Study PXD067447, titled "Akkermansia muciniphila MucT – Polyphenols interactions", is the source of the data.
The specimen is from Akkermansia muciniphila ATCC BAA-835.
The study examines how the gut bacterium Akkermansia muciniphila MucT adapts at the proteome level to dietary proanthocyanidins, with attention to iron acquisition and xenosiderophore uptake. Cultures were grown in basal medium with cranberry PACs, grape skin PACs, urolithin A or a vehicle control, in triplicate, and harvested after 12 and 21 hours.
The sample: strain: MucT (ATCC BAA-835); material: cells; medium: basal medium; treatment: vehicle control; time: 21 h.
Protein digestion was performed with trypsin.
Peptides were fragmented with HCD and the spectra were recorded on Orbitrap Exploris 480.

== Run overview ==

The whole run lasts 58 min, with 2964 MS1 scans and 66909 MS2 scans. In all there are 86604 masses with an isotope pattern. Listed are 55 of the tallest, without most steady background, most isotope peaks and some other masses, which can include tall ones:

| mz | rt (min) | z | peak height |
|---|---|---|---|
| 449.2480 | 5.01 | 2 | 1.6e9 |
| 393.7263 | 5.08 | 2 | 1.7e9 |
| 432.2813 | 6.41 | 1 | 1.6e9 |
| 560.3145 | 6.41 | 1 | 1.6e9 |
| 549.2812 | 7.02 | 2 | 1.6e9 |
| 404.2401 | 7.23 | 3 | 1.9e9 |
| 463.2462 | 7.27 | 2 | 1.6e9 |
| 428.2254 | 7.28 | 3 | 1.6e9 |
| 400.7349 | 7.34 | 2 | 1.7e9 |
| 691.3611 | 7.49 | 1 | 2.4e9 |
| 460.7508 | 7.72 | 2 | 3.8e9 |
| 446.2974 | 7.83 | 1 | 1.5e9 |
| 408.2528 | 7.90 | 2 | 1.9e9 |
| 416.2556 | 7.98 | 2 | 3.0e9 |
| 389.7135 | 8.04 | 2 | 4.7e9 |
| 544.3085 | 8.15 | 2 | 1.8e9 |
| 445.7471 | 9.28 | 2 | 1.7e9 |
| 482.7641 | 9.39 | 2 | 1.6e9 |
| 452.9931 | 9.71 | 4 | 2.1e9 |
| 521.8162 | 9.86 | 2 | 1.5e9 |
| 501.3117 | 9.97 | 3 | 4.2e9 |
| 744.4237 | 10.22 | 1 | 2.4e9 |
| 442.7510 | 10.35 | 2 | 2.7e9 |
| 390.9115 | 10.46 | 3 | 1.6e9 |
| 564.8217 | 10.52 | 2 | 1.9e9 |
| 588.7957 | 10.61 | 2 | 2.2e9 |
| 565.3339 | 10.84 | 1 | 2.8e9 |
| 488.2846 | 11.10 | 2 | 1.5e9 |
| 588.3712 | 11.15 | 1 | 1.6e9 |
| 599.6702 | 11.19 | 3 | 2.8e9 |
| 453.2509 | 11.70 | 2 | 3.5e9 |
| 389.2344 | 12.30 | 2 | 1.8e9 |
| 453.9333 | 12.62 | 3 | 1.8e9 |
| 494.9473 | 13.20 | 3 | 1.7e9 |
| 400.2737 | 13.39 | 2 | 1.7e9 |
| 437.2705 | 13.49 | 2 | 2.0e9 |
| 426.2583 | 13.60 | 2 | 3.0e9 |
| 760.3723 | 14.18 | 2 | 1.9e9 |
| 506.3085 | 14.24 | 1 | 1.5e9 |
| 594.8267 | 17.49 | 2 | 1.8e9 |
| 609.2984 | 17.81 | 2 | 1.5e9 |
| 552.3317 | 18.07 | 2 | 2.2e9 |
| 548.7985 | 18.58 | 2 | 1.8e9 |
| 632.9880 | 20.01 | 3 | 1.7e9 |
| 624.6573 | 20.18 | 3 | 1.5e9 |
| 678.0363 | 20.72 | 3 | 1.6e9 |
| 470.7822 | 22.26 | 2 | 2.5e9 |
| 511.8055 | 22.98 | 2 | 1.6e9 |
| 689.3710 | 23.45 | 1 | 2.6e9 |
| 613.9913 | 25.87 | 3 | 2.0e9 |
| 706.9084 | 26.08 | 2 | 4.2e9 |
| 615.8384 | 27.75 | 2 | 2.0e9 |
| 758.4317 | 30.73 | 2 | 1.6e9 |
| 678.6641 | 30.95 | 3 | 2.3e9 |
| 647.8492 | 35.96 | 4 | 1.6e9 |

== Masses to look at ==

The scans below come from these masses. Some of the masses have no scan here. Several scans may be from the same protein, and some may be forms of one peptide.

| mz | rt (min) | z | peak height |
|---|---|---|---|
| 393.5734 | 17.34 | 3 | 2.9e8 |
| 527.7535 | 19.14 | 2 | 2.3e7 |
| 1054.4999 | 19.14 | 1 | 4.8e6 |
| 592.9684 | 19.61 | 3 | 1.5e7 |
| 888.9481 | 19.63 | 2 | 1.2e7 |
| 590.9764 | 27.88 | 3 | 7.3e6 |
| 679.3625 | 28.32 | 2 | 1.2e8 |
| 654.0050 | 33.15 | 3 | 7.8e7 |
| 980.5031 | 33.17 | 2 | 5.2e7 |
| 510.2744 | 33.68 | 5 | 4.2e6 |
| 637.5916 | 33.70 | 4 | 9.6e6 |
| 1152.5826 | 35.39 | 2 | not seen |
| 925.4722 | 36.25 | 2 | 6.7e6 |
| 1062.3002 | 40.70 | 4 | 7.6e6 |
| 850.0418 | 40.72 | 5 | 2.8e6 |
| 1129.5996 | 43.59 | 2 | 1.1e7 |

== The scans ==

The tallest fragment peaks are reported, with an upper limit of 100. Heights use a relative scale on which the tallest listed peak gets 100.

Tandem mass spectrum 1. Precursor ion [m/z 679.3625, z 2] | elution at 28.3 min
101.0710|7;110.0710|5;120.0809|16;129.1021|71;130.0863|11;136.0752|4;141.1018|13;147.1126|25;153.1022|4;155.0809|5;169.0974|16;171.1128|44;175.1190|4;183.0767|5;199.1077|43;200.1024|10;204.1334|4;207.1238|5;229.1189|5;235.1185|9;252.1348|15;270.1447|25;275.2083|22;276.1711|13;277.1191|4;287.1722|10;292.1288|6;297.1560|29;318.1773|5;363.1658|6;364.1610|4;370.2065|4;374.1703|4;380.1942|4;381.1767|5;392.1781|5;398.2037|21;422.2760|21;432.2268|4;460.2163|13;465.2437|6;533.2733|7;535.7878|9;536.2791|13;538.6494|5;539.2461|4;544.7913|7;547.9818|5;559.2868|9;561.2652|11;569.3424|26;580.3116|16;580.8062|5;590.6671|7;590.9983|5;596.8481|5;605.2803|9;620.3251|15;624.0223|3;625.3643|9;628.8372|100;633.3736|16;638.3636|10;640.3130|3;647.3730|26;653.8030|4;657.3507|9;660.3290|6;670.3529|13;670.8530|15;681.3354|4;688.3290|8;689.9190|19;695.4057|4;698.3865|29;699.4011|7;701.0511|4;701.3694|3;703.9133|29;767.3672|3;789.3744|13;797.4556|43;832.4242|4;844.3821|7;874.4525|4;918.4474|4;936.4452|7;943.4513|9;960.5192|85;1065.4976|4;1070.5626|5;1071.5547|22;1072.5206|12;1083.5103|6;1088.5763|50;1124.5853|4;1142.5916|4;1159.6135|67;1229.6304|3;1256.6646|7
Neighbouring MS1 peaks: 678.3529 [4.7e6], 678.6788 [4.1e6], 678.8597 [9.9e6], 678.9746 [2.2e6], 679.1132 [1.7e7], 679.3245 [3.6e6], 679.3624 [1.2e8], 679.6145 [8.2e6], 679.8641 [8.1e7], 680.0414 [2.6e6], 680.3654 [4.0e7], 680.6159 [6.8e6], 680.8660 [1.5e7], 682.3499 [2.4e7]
Sequences that fit: {"TPAQYVEFFKK": "high, 99%"}
Assignments: {"Q immonium": 101.0710, "F immonium": 120.0809, "y1-H2O": 129.1021, "y1-NH3": 130.0863, "Y immonium": 136.0752, "int(PA-CO)": 141.1018, "y1": 147.1126, "int(PA)": 169.0974, "a2": 171.1128, "b2": 199.1077, "int(AQ)": 200.1024, "int(VE)": 229.1189, "b3-H2O": 252.1348, "b3": 270.1447, "y2": 275.2083, "int(FK)": 276.1711, "int(EF)": 277.1191, "int(QY)": 292.1288, "int(PAQ)": 297.1560, "int(AQY)": 363.1658, "a4": 370.2065, "int(YVE-H2O)": 374.1703, "b4-H2O": 380.1942, "b4-NH3": 381.1767, "int(YVE)": 392.1781, "b4": 398.2037, "y3": 422.2760, "int(PAQY)": 460.2163, "a5": 533.2733, "y8-H2O^2": 535.7878, "y8-NH3^2": 536.2791, "int(YVEF)": 539.2461, "y8^2": 544.7913, "int(PAQYV)": 559.2868, "b5": 561.2652, "y4": 569.3424, "y9^2": 580.3116, "y10-NH3^2": 620.3251, "y10^2": 628.8372, "b6": 660.3290, "parent-H2O^2": 670.3529, "parent-NH3^2": 670.8530, "int(PAQYVE)": 688.3290, "y5": 698.3865, "b7": 789.3744, "y6": 797.4556, "b8": 936.4452, "y7": 960.5192, "b9-H2O": 1065.4976, "y8-H2O": 1070.5626, "y8-NH3": 1071.5547, "b9": 1083.5103, "y8": 1088.5763, "y9-NH3": 1142.5916, "y9": 1159.6135, "y10": 1256.6646}

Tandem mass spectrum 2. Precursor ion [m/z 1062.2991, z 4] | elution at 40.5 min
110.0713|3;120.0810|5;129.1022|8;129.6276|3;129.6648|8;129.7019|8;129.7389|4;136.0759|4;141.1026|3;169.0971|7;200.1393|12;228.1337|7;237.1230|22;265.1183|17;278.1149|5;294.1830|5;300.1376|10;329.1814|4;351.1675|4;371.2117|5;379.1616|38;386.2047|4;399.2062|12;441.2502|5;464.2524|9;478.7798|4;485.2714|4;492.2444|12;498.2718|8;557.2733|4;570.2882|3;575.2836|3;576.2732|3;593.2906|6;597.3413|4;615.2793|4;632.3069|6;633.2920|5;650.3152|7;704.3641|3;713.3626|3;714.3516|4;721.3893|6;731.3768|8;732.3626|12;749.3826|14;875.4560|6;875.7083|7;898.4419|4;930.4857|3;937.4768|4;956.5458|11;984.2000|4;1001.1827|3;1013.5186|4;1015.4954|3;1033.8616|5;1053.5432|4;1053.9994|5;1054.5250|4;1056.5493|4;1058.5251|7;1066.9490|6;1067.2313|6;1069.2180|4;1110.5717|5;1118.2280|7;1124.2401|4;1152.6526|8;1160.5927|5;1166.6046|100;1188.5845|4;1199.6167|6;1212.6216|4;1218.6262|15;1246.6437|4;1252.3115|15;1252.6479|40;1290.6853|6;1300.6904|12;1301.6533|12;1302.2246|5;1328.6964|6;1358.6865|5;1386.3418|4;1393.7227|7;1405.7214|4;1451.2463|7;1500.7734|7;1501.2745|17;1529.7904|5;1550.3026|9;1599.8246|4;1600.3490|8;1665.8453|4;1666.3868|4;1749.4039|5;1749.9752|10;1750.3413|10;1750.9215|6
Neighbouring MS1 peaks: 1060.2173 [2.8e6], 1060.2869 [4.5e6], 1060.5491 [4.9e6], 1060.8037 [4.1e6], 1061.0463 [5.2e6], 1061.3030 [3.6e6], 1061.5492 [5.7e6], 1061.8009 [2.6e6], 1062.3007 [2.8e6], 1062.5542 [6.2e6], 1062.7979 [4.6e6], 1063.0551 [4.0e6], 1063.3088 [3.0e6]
Sequences that fit: {"TYNITGVPAMVVVDADGKELGRTGYVPGRTPAQYVEFFK": "fairly high, 90%"}
Assignments: {"F immonium": 120.0810, "y1-H2O": 129.1022, "Y immonium": 136.0759, "int(PA-CO)": 141.1026, "int(PA)": 169.0971, "int(NI-CO)": 200.1393, "int(NI)": 228.1337, "a2": 237.1230, "b2": 265.1183, "int(YN)": 278.1149, "y2": 294.1830, "int(PAM)": 300.1376, "int(NIT)": 329.1814, "a3": 351.1675, "b3": 379.1616, "int(NITG)": 386.2047, "int(VPAM)": 399.2062, "y3": 441.2502, "a4": 464.2524, "b4": 492.2444, "int(PAMVV)": 498.2718, "y4": 570.2882, "b5-H2O": 575.2836, "b5-NH3": 576.2732, "b5": 593.2906, "int(PAMVVV)": 597.3413, "b6-H2O": 632.3069, "b6-NH3": 633.2920, "b6": 650.3152, "y12-NH3^2": 713.3626, "a7": 721.3893, "b7-H2O": 731.3768, "b7-NH3": 732.3626, "b7": 749.3826, "y8-H2O": 1013.5186, "y28^3": 1033.8616, "y30^3": 1110.5717, "y32^3": 1166.6046, "y33^3": 1199.6167, "y34^3": 1218.6262, "b12": 1246.6437, "y35^3": 1252.3115, "y35^3 13C": 1252.6479, "y23^2": 1300.6904, "b13-NH3": 1328.6964, "y25^2": 1393.7227, "y26^2": 1451.2463, "y27^2": 1500.7734, "y27^2 13C": 1501.2745, "y28^2": 1550.3026, "y29^2": 1599.8246, "y32^2": 1749.4039}

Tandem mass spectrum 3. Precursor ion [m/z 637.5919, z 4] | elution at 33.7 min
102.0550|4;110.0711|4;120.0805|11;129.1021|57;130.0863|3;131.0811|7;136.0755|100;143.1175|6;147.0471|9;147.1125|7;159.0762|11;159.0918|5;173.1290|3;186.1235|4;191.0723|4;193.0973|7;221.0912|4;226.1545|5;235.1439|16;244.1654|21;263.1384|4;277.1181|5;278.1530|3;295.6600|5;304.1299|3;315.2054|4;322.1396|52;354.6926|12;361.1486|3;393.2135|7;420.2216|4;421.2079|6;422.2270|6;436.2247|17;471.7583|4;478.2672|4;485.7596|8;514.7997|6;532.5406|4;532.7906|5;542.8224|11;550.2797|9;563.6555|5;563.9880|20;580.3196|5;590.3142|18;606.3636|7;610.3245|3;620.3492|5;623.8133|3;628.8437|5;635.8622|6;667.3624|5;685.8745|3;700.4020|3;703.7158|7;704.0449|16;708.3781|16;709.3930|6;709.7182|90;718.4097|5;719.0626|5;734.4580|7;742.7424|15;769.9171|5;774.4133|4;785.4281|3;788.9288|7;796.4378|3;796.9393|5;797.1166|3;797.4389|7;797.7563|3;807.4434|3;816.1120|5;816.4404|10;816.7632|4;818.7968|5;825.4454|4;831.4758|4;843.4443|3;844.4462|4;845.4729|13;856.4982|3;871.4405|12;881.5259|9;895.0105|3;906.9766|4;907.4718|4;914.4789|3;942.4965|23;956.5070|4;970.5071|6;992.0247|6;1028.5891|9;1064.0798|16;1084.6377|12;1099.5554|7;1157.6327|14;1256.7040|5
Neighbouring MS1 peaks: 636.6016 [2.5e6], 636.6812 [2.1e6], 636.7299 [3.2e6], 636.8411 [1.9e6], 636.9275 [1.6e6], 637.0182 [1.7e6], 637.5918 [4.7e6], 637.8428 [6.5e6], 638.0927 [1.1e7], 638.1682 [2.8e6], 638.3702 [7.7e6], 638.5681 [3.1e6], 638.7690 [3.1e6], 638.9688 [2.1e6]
Sequences that fit: {"TGYVPGRTPAQYVEFFKKYAPK": "high, 99%"}
Assignments: {"E immonium": 102.0550, "F immonium": 120.0805, "y1-H2O": 129.1021, "y1-NH3": 130.0863, "a2": 131.0811, "Y immonium": 136.0755, "y1": 147.1125, "b2": 159.0762, "int(GY-CO)": 193.0973, "int(GY)": 221.0912, "y2-H2O": 226.1545, "int(YV-CO)": 235.1439, "y2": 244.1654, "int(YV)": 263.1384, "int(EF)": 277.1181, "b3-H2O": 304.1299, "y3": 315.2054, "b3": 322.1396, "a4": 393.2135, "b4": 421.2079, "y4": 478.2672, "y8^2": 514.7997, "int(PGRTPA)": 580.3196, "y5": 606.3636, "y10-NH3^2": 620.3492, "y18^3": 709.7182, "y6": 734.4580, "y19^3": 742.7424, "y12^2": 774.4133, "y21^3": 816.1120, "y21^3 13C": 816.4404, "y7": 881.5259, "y8": 1028.5891, "y18^2": 1064.0798, "y9": 1157.6327, "y10": 1256.7040}
Probable second peptide in the scan: AGKYSILEGGSRIPFIVKWPGVIKPGTTSK (5+), giving b4 420.2216, y6 590.3142, y7 718.4097, y11 1084.6377

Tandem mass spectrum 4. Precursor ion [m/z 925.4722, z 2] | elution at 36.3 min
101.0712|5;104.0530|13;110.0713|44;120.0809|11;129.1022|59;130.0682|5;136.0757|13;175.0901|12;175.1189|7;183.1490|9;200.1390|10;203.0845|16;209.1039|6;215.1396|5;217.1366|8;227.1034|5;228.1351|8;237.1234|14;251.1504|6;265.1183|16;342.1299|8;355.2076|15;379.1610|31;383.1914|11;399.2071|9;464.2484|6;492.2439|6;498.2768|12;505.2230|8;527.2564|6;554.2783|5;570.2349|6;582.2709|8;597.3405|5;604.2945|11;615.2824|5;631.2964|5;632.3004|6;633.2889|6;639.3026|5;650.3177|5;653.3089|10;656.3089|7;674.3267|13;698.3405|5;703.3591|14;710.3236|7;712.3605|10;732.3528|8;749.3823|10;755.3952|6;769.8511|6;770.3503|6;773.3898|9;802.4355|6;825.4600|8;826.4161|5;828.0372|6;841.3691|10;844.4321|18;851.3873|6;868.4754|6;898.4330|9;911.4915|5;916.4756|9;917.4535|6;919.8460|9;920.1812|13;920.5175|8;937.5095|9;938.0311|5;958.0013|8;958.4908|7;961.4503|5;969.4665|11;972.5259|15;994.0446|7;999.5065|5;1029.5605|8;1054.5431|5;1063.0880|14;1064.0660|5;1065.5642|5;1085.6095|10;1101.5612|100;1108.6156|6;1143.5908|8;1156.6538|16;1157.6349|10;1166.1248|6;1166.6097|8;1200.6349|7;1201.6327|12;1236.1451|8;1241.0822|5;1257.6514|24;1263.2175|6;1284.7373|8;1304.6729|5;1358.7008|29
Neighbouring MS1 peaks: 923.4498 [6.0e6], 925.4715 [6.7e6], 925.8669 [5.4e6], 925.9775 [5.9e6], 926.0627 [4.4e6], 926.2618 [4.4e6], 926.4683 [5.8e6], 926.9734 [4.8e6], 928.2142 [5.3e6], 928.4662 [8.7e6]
Relative to scan 2, this peptide measures about 2396.24 Da lighter. Shared peaks include scan 2's b2, b3, b4, b6 and b7.
Sequences that fit: {"TYNITGVPAMVVVDADGK": "high, 99%"}
Assignments: {"M immonium": 104.0530, "y1-H2O": 129.1022, "Y immonium": 136.0757, "a2": 237.1234, "b2": 265.1183, "b3": 379.1610, "int(VPAM)": 399.2071, "a4": 464.2484, "b4": 492.2439, "int(PAMVV)": 498.2768, "y5": 505.2230, "int(PAMVVV)": 597.3405, "y6": 604.2945, "b6-H2O": 632.3004, "b6-NH3": 633.2889, "b6": 650.3177, "y7": 703.3591, "b7-NH3": 732.3528, "b7": 749.3823, "y8": 802.4355, "parent-H2O^2": 916.4756, "y11": 1101.5612, "y12": 1200.6349, "y13": 1257.6514, "y14": 1358.7008}

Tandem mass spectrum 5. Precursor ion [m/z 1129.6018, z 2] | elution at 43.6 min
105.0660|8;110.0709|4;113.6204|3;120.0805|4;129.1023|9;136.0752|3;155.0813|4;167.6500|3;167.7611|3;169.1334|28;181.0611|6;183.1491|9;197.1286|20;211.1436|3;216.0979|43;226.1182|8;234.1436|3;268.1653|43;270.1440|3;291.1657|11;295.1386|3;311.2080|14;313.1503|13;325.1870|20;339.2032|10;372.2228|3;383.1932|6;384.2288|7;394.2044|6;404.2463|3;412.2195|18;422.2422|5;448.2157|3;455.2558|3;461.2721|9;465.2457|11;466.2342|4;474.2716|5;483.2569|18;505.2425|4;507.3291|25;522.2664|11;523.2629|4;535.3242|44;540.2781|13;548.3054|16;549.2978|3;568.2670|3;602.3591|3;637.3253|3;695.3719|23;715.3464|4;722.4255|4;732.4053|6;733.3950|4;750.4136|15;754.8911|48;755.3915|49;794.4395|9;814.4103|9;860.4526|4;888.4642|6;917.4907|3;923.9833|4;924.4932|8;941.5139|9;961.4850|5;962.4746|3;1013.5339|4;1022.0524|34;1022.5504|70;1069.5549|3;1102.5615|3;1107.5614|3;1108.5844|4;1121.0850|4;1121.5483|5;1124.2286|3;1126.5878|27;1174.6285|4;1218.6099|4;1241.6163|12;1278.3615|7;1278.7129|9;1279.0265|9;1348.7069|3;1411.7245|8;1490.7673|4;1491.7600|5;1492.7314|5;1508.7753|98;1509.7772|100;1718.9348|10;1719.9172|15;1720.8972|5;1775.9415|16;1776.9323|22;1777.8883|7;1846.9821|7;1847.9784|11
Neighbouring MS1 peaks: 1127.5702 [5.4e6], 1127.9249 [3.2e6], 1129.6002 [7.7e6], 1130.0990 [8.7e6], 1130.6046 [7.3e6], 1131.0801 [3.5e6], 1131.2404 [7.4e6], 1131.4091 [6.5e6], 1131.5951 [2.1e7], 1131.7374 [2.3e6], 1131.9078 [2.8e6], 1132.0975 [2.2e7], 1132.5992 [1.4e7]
Sequences that fit: {"SQPVAGPIPGLDGQFVFSGLGSK": "fairly high, 90%"}
Assignments: {"F immonium": 120.0805, "y1-H2O": 129.1023, "int(GP)": 155.0813, "int(PV-CO)": 169.1334, "int(PI-CO)": 183.1491, "int(PV)": 197.1286, "int(PI)": 211.1436, "b2": 216.0979, "int(QP)": 226.1182, "y2": 234.1436, "int(PVA)": 268.1653, "y3": 291.1657, "b3-H2O": 295.1386, "b3": 313.1503, "int(QPV)": 325.1870, "int(AGPI)": 339.2032, "int(PGLD)": 383.1932, "b4-H2O": 394.2044, "y4": 404.2463, "b4": 412.2195, "int(PVAGP)": 422.2422, "y5": 461.2721, "b5-H2O": 465.2457, "b5-NH3": 466.2342, "b5": 483.2569, "b6-H2O": 522.2664, "int(PVAGPI)": 535.3242, "b6": 540.2781, "y6": 548.3054, "b7": 637.3253, "y7": 695.3719, "b8-H2O": 732.4053, "b8-NH3": 733.3950, "b8": 750.4136, "y15^2": 754.8911, "y15^2 13C": 755.3915, "y8": 794.4395, "y18^2": 888.4642, "y19^2": 923.9833, "y9-NH3": 924.4932, "y9": 941.5139, "y21-NH3^2": 1013.5339, "y21^2": 1022.0524, "y21^2 13C": 1022.5504, "y10": 1069.5549, "y11-H2O": 1108.5844, "parent-NH3^2": 1121.0850, "y11": 1126.5878, "y12": 1241.6163, "y14": 1411.7245, "y15-H2O": 1490.7673, "y15-NH3": 1491.7600, "y15": 1508.7753, "y15 13C": 1509.7772, "y18": 1775.9415, "y18 13C": 1776.9323, "y19": 1846.9821, "y19 13C": 1847.9784}

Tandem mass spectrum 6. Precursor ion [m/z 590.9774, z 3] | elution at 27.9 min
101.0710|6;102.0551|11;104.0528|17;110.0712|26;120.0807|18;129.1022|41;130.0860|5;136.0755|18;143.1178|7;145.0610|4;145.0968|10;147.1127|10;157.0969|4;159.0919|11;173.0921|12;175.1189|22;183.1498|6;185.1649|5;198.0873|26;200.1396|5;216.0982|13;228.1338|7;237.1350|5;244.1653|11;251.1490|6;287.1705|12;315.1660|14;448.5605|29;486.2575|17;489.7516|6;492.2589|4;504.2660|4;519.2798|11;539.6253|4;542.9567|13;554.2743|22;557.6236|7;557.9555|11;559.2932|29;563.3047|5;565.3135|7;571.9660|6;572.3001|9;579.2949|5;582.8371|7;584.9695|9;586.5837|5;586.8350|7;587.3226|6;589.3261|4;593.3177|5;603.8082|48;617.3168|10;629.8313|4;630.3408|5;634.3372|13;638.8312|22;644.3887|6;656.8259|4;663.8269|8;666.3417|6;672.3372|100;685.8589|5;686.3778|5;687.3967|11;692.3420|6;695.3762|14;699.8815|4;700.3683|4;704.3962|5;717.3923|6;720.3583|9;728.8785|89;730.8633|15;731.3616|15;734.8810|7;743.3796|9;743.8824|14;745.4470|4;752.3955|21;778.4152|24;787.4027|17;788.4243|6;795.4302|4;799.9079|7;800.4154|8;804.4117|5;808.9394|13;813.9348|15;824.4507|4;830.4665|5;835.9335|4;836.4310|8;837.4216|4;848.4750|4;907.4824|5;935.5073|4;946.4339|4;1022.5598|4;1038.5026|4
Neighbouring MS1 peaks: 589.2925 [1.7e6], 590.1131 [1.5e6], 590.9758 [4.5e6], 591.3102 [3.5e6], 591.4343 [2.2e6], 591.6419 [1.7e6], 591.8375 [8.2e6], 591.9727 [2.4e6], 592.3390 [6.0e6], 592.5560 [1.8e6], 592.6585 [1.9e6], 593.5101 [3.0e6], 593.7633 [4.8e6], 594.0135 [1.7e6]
Sequences that fit: {"GSAVLHVENMVTAMRR": "high, 99%"}
Assignments: {"E immonium": 102.0551, "M immonium": 104.0528, "H immonium": 110.0712, "b2": 145.0610, "int(TA-CO)": 145.0968, "int(TA)": 173.0921, "y1": 175.1189, "b3-H2O": 198.0873, "b3": 216.0982, "int(HV)": 237.1350, "int(LH)": 251.1490, "a4": 287.1705, "b4": 315.1660, "y8^2": 489.7516, "y13^3": 519.2798, "y14^3": 542.9567, "y9^2": 554.2743, "b6": 565.3135, "y15^3": 571.9660, "y15^3 13C": 572.3001, "parent-H2O^3": 584.9695, "y10^2": 603.8082, "y5-NH3": 617.3168, "y11-NH3^2": 663.8269, "y11^2": 672.3372, "y12^2": 728.8785, "y13^2": 778.4152, "y14^2": 813.9348, "b10": 1038.5026}

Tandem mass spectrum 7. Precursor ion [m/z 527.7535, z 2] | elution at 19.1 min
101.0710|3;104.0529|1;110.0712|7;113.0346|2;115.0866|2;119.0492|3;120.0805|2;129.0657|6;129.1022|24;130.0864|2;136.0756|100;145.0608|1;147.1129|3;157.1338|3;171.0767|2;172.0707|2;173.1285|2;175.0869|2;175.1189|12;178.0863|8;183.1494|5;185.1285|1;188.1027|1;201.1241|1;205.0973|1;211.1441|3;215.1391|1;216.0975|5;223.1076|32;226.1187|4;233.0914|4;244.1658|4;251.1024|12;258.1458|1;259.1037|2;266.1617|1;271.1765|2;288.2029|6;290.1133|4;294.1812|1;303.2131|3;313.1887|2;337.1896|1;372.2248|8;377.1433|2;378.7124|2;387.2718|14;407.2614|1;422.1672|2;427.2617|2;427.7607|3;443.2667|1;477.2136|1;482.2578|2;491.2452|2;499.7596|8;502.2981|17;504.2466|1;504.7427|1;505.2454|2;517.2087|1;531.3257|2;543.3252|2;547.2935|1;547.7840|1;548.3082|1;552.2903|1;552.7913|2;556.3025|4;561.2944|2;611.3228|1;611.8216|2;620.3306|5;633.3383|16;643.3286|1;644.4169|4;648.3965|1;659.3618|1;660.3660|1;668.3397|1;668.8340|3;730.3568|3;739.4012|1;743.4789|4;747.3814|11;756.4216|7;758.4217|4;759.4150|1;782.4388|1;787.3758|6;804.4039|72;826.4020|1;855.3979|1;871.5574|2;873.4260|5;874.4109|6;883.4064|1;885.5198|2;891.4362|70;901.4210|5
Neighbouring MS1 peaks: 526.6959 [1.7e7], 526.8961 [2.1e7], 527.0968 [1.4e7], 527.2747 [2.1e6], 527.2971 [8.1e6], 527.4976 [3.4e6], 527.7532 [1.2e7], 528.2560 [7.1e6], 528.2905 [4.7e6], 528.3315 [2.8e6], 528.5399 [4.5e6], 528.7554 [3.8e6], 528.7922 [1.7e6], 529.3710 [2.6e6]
Sequences that fit: {"YSGNMDVIR": "high, 99%"}
Assignments: {"M immonium": 104.0529, "Y immonium": 136.0756, "int(SG)": 145.0608, "int(GN)": 172.0707, "y1": 175.1189, "a2": 223.1076, "b2-H2O": 233.0914, "b2": 251.1024, "int(SGN)": 259.1037, "y2-NH3": 271.1765, "y2": 288.2029, "b3-H2O": 290.1133, "y3": 387.2718, "b4": 422.1672, "y4": 502.2981, "y5": 633.3383, "y6-NH3": 730.3568, "y6": 747.3814, "y7-NH3": 787.3758, "y7": 804.4039, "y8-H2O": 873.4260, "y8-NH3": 874.4109, "y8": 891.4362}

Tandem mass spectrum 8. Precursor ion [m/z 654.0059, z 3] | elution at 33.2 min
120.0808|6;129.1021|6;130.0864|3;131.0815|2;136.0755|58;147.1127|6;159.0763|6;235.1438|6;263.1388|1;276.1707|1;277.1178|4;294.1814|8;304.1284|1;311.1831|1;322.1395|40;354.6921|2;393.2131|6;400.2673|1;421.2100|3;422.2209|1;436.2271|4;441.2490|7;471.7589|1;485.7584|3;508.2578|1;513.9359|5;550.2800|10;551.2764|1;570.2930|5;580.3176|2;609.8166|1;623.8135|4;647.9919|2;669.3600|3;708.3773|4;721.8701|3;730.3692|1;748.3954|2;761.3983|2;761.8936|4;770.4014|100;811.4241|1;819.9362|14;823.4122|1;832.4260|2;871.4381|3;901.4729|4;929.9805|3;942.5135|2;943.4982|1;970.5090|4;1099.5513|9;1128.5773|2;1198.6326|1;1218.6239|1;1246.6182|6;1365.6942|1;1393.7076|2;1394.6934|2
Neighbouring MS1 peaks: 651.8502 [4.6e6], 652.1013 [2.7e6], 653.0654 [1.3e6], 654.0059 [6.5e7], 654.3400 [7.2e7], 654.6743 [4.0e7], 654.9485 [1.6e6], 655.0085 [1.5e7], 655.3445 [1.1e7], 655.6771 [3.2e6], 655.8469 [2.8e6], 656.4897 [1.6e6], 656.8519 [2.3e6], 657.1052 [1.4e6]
Compared with scan 3, the neutral mass is about 587.34 Da lighter. Recurring here: scan 3's b2, b3, b4 and y1. Moved by the same mass, divided by the ion's charge: scan 3's y7 to 294.1814 (y2 here), y8 to 441.2490 (y3 here), y9 to 570.2930 (y4 here), y10 to 669.3600 (y5 here), y18^2 to 770.4014 (y13^2 here).
Sequences that fit: {"TGYVPGRTPAQYVEFFK": "high, 99%"}
Assignments: {"F immonium": 120.0808, "y1-H2O": 129.1021, "y1-NH3": 130.0864, "a2": 131.0815, "Y immonium": 136.0755, "y1": 147.1127, "b2": 159.0763, "int(YV-CO)": 235.1438, "int(YV)": 263.1388, "y2-H2O": 276.1707, "int(EF)": 277.1178, "y2": 294.1814, "b3-H2O": 304.1284, "int(PGR)": 311.1831, "b3": 322.1395, "a4": 393.2131, "b4": 421.2100, "y3": 441.2490, "y4": 570.2930, "int(PGRTPA)": 580.3176, "y5": 669.3600, "y12^2": 721.8701, "y13-H2O^2": 761.3983, "y13-NH3^2": 761.8936, "y13^2": 770.4014, "y14-NH3^2": 811.4241, "y14^2": 819.9362, "b8": 832.4260, "y15^2": 901.4729, "y16^2": 929.9805, "b11": 1128.5773}

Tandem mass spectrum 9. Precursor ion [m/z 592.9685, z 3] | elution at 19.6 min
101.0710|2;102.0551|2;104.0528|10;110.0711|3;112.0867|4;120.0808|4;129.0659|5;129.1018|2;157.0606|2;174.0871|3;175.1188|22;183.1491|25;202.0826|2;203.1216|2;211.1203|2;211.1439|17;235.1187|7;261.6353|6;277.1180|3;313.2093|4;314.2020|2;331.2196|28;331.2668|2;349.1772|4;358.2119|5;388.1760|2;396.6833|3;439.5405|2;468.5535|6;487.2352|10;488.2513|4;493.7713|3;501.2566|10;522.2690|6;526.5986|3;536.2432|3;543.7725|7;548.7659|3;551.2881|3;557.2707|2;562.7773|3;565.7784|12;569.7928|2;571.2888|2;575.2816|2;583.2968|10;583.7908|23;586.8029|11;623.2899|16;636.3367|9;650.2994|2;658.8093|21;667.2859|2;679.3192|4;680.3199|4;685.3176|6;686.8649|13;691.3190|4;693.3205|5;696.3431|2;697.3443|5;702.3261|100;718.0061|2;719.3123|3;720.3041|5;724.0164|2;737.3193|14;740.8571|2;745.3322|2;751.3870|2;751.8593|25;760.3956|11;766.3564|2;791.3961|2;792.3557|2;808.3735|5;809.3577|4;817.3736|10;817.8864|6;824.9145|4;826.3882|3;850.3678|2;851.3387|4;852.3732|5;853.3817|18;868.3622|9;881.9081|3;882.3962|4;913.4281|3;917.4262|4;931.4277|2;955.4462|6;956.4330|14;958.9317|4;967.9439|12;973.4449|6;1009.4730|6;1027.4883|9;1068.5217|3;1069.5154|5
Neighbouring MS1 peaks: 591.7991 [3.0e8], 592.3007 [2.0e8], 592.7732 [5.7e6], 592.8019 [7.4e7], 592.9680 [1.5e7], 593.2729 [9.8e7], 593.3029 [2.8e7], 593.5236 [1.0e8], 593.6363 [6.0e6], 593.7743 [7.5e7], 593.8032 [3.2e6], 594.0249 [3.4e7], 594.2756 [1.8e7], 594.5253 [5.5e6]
Sequences that fit: {"GAEFTVADRPVAETASR": "fairly high, 90%"}
Assignments: {"a2": 101.0710, "E immonium": 102.0551, "R-NH3 immonium": 112.0867, "F immonium": 120.0808, "b2": 129.0659, "y1": 175.1188, "y9^2": 493.7713, "y10^2": 551.2881, "y11^2": 586.8029, "y12^2": 636.3367, "y13^2": 686.8649, "y14-H2O^2": 751.3870, "y14^2": 760.3956, "y15^2": 824.9145, "b10-NH3": 1027.4883}

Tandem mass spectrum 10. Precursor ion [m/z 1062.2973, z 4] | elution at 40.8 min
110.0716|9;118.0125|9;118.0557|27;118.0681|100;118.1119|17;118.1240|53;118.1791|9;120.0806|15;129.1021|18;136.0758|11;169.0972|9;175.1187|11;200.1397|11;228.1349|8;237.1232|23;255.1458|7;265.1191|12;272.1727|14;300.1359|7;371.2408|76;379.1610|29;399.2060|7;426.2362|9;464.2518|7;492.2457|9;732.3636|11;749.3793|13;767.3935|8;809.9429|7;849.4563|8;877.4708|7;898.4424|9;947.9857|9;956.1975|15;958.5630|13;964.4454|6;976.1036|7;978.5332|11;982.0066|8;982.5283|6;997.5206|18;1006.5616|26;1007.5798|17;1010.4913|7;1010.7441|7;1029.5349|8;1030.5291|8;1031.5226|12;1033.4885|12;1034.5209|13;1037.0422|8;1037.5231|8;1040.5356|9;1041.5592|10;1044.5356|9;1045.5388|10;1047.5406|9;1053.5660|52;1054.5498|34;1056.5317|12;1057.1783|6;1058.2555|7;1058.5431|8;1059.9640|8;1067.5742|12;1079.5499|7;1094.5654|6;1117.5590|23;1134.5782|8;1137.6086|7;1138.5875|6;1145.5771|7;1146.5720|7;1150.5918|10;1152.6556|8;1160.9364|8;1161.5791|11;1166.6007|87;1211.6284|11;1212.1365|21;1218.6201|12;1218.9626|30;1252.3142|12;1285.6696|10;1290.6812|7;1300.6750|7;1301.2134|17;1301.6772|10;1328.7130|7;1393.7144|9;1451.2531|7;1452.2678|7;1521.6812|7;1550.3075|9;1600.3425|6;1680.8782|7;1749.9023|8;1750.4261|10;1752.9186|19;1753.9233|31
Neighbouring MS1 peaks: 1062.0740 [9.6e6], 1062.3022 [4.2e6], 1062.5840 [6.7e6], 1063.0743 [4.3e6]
The same precursor as scan 2 and at about the same time. Shared peaks include that scan's b7, y23^2, y25^2, y26^2, y28^2, y32^3, y34^3 and y35^3.
Sequences that fit: {"TYNITGVPAMVVVDADGKELGRTGYVPGRTPAQYVEFFK": "fairly high, 90%"}
Assignments: {"F immonium": 120.0806, "y1-H2O": 129.1021, "Y immonium": 136.0758, "a2": 237.1232, "b2": 265.1191, "int(PAM)": 300.1359, "b3": 379.1610, "int(VPAM)": 399.2060, "a4": 464.2518, "b4": 492.2457, "b7-NH3": 732.3636, "b7": 749.3793, "y8": 1031.5226, "b20^2": 1037.5231, "y18^2": 1058.5431, "y20-H2O^2": 1134.5782, "y32^3": 1166.6007, "y10-H2O": 1211.6284, "y34^3": 1218.6201, "y34^3 13C": 1218.9626, "y35^3": 1252.3142, "y23^2": 1300.6750, "b13-NH3": 1328.7130, "y25^2": 1393.7144, "y26^2": 1451.2531, "y28^2": 1550.3075}

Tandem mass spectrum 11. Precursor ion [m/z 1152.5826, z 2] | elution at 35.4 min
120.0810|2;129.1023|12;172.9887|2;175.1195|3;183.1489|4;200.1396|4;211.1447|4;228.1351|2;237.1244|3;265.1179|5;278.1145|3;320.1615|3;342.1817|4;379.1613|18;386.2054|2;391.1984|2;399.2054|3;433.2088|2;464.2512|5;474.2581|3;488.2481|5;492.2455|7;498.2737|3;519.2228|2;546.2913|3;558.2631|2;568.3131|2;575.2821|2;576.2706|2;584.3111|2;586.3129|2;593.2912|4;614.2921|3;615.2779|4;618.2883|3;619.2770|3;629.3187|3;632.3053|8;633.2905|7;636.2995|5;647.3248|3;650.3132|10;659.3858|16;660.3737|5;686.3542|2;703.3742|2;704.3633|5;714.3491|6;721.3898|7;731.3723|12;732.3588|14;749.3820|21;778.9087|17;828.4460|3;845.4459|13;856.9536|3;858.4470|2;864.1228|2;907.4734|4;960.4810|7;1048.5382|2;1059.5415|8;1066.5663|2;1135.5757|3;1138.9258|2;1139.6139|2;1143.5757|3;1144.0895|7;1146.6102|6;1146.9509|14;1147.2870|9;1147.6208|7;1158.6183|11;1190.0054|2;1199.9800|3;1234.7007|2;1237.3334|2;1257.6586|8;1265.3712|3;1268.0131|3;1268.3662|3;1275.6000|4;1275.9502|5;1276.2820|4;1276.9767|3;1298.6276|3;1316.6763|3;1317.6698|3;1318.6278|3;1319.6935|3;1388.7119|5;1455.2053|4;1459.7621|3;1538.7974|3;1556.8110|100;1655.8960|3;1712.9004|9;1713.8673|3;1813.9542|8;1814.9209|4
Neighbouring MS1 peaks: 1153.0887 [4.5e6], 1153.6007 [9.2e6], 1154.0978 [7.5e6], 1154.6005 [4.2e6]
Sequences that fit: unknown

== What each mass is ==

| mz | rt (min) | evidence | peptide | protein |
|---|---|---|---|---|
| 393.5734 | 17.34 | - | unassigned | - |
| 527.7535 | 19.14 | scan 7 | YSGNMDVIR | FAD dependent oxidoreductase (B2UQ85) |
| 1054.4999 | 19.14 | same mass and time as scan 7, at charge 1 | YSGNMDVIR | FAD dependent oxidoreductase (B2UQ85) |
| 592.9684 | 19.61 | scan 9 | GAEFTVADRPVAETASR | FAD dependent oxidoreductase (B2UQ85) |
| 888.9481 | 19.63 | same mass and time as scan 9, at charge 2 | GAEFTVADRPVAETASR | FAD dependent oxidoreductase (B2UQ85) |
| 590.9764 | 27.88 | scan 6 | GSAVLHVENMVTAMRR | FAD dependent oxidoreductase (B2UQ85) |
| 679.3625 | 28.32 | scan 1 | TPAQYVEFFKK | Thioredoxin domain-containing protein (B2UP96) |
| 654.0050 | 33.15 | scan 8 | TGYVPGRTPAQYVEFFK | Thioredoxin domain-containing protein (B2UP96) |
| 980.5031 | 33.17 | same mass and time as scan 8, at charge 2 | TGYVPGRTPAQYVEFFK | Thioredoxin domain-containing protein (B2UP96) |
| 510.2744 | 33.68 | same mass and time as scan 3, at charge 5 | TGYVPGRTPAQYVEFFKKYAPK | Thioredoxin domain-containing protein (B2UP96) |
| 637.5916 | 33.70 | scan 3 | TGYVPGRTPAQYVEFFKKYAPK | Thioredoxin domain-containing protein (B2UP96) |
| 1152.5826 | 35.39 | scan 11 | unassigned | - |
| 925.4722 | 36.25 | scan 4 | TYNITGVPAMVVVDADGK | Thioredoxin domain-containing protein (B2UP96) |
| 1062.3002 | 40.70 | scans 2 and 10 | TYNITGVPAMVVVDADGKELGRTGYVPGRTPAQYVEFFK | Thioredoxin domain-containing protein (B2UP96) |
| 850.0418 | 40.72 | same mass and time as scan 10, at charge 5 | TYNITGVPAMVVVDADGKELGRTGYVPGRTPAQYVEFFK | Thioredoxin domain-containing protein (B2UP96) |
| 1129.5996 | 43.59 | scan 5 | SQPVAGPIPGLDGQFVFSGLGSK | FAD dependent oxidoreductase (B2UQ85) |

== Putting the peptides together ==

- Scans 1, 2, 3, 4, 8 and 10: 5 peptides of Thioredoxin domain-containing protein (Amuc_2057, B2UP96). These scans cover residues 119-162 of its 167 residues.
- Scans 5, 6, 7 and 9: 4 peptides of FAD dependent oxidoreductase (Amuc_0786, B2UQ85). These scans cover residues 23-39, 134-149, 271-279 and 291-313 of its 346 residues.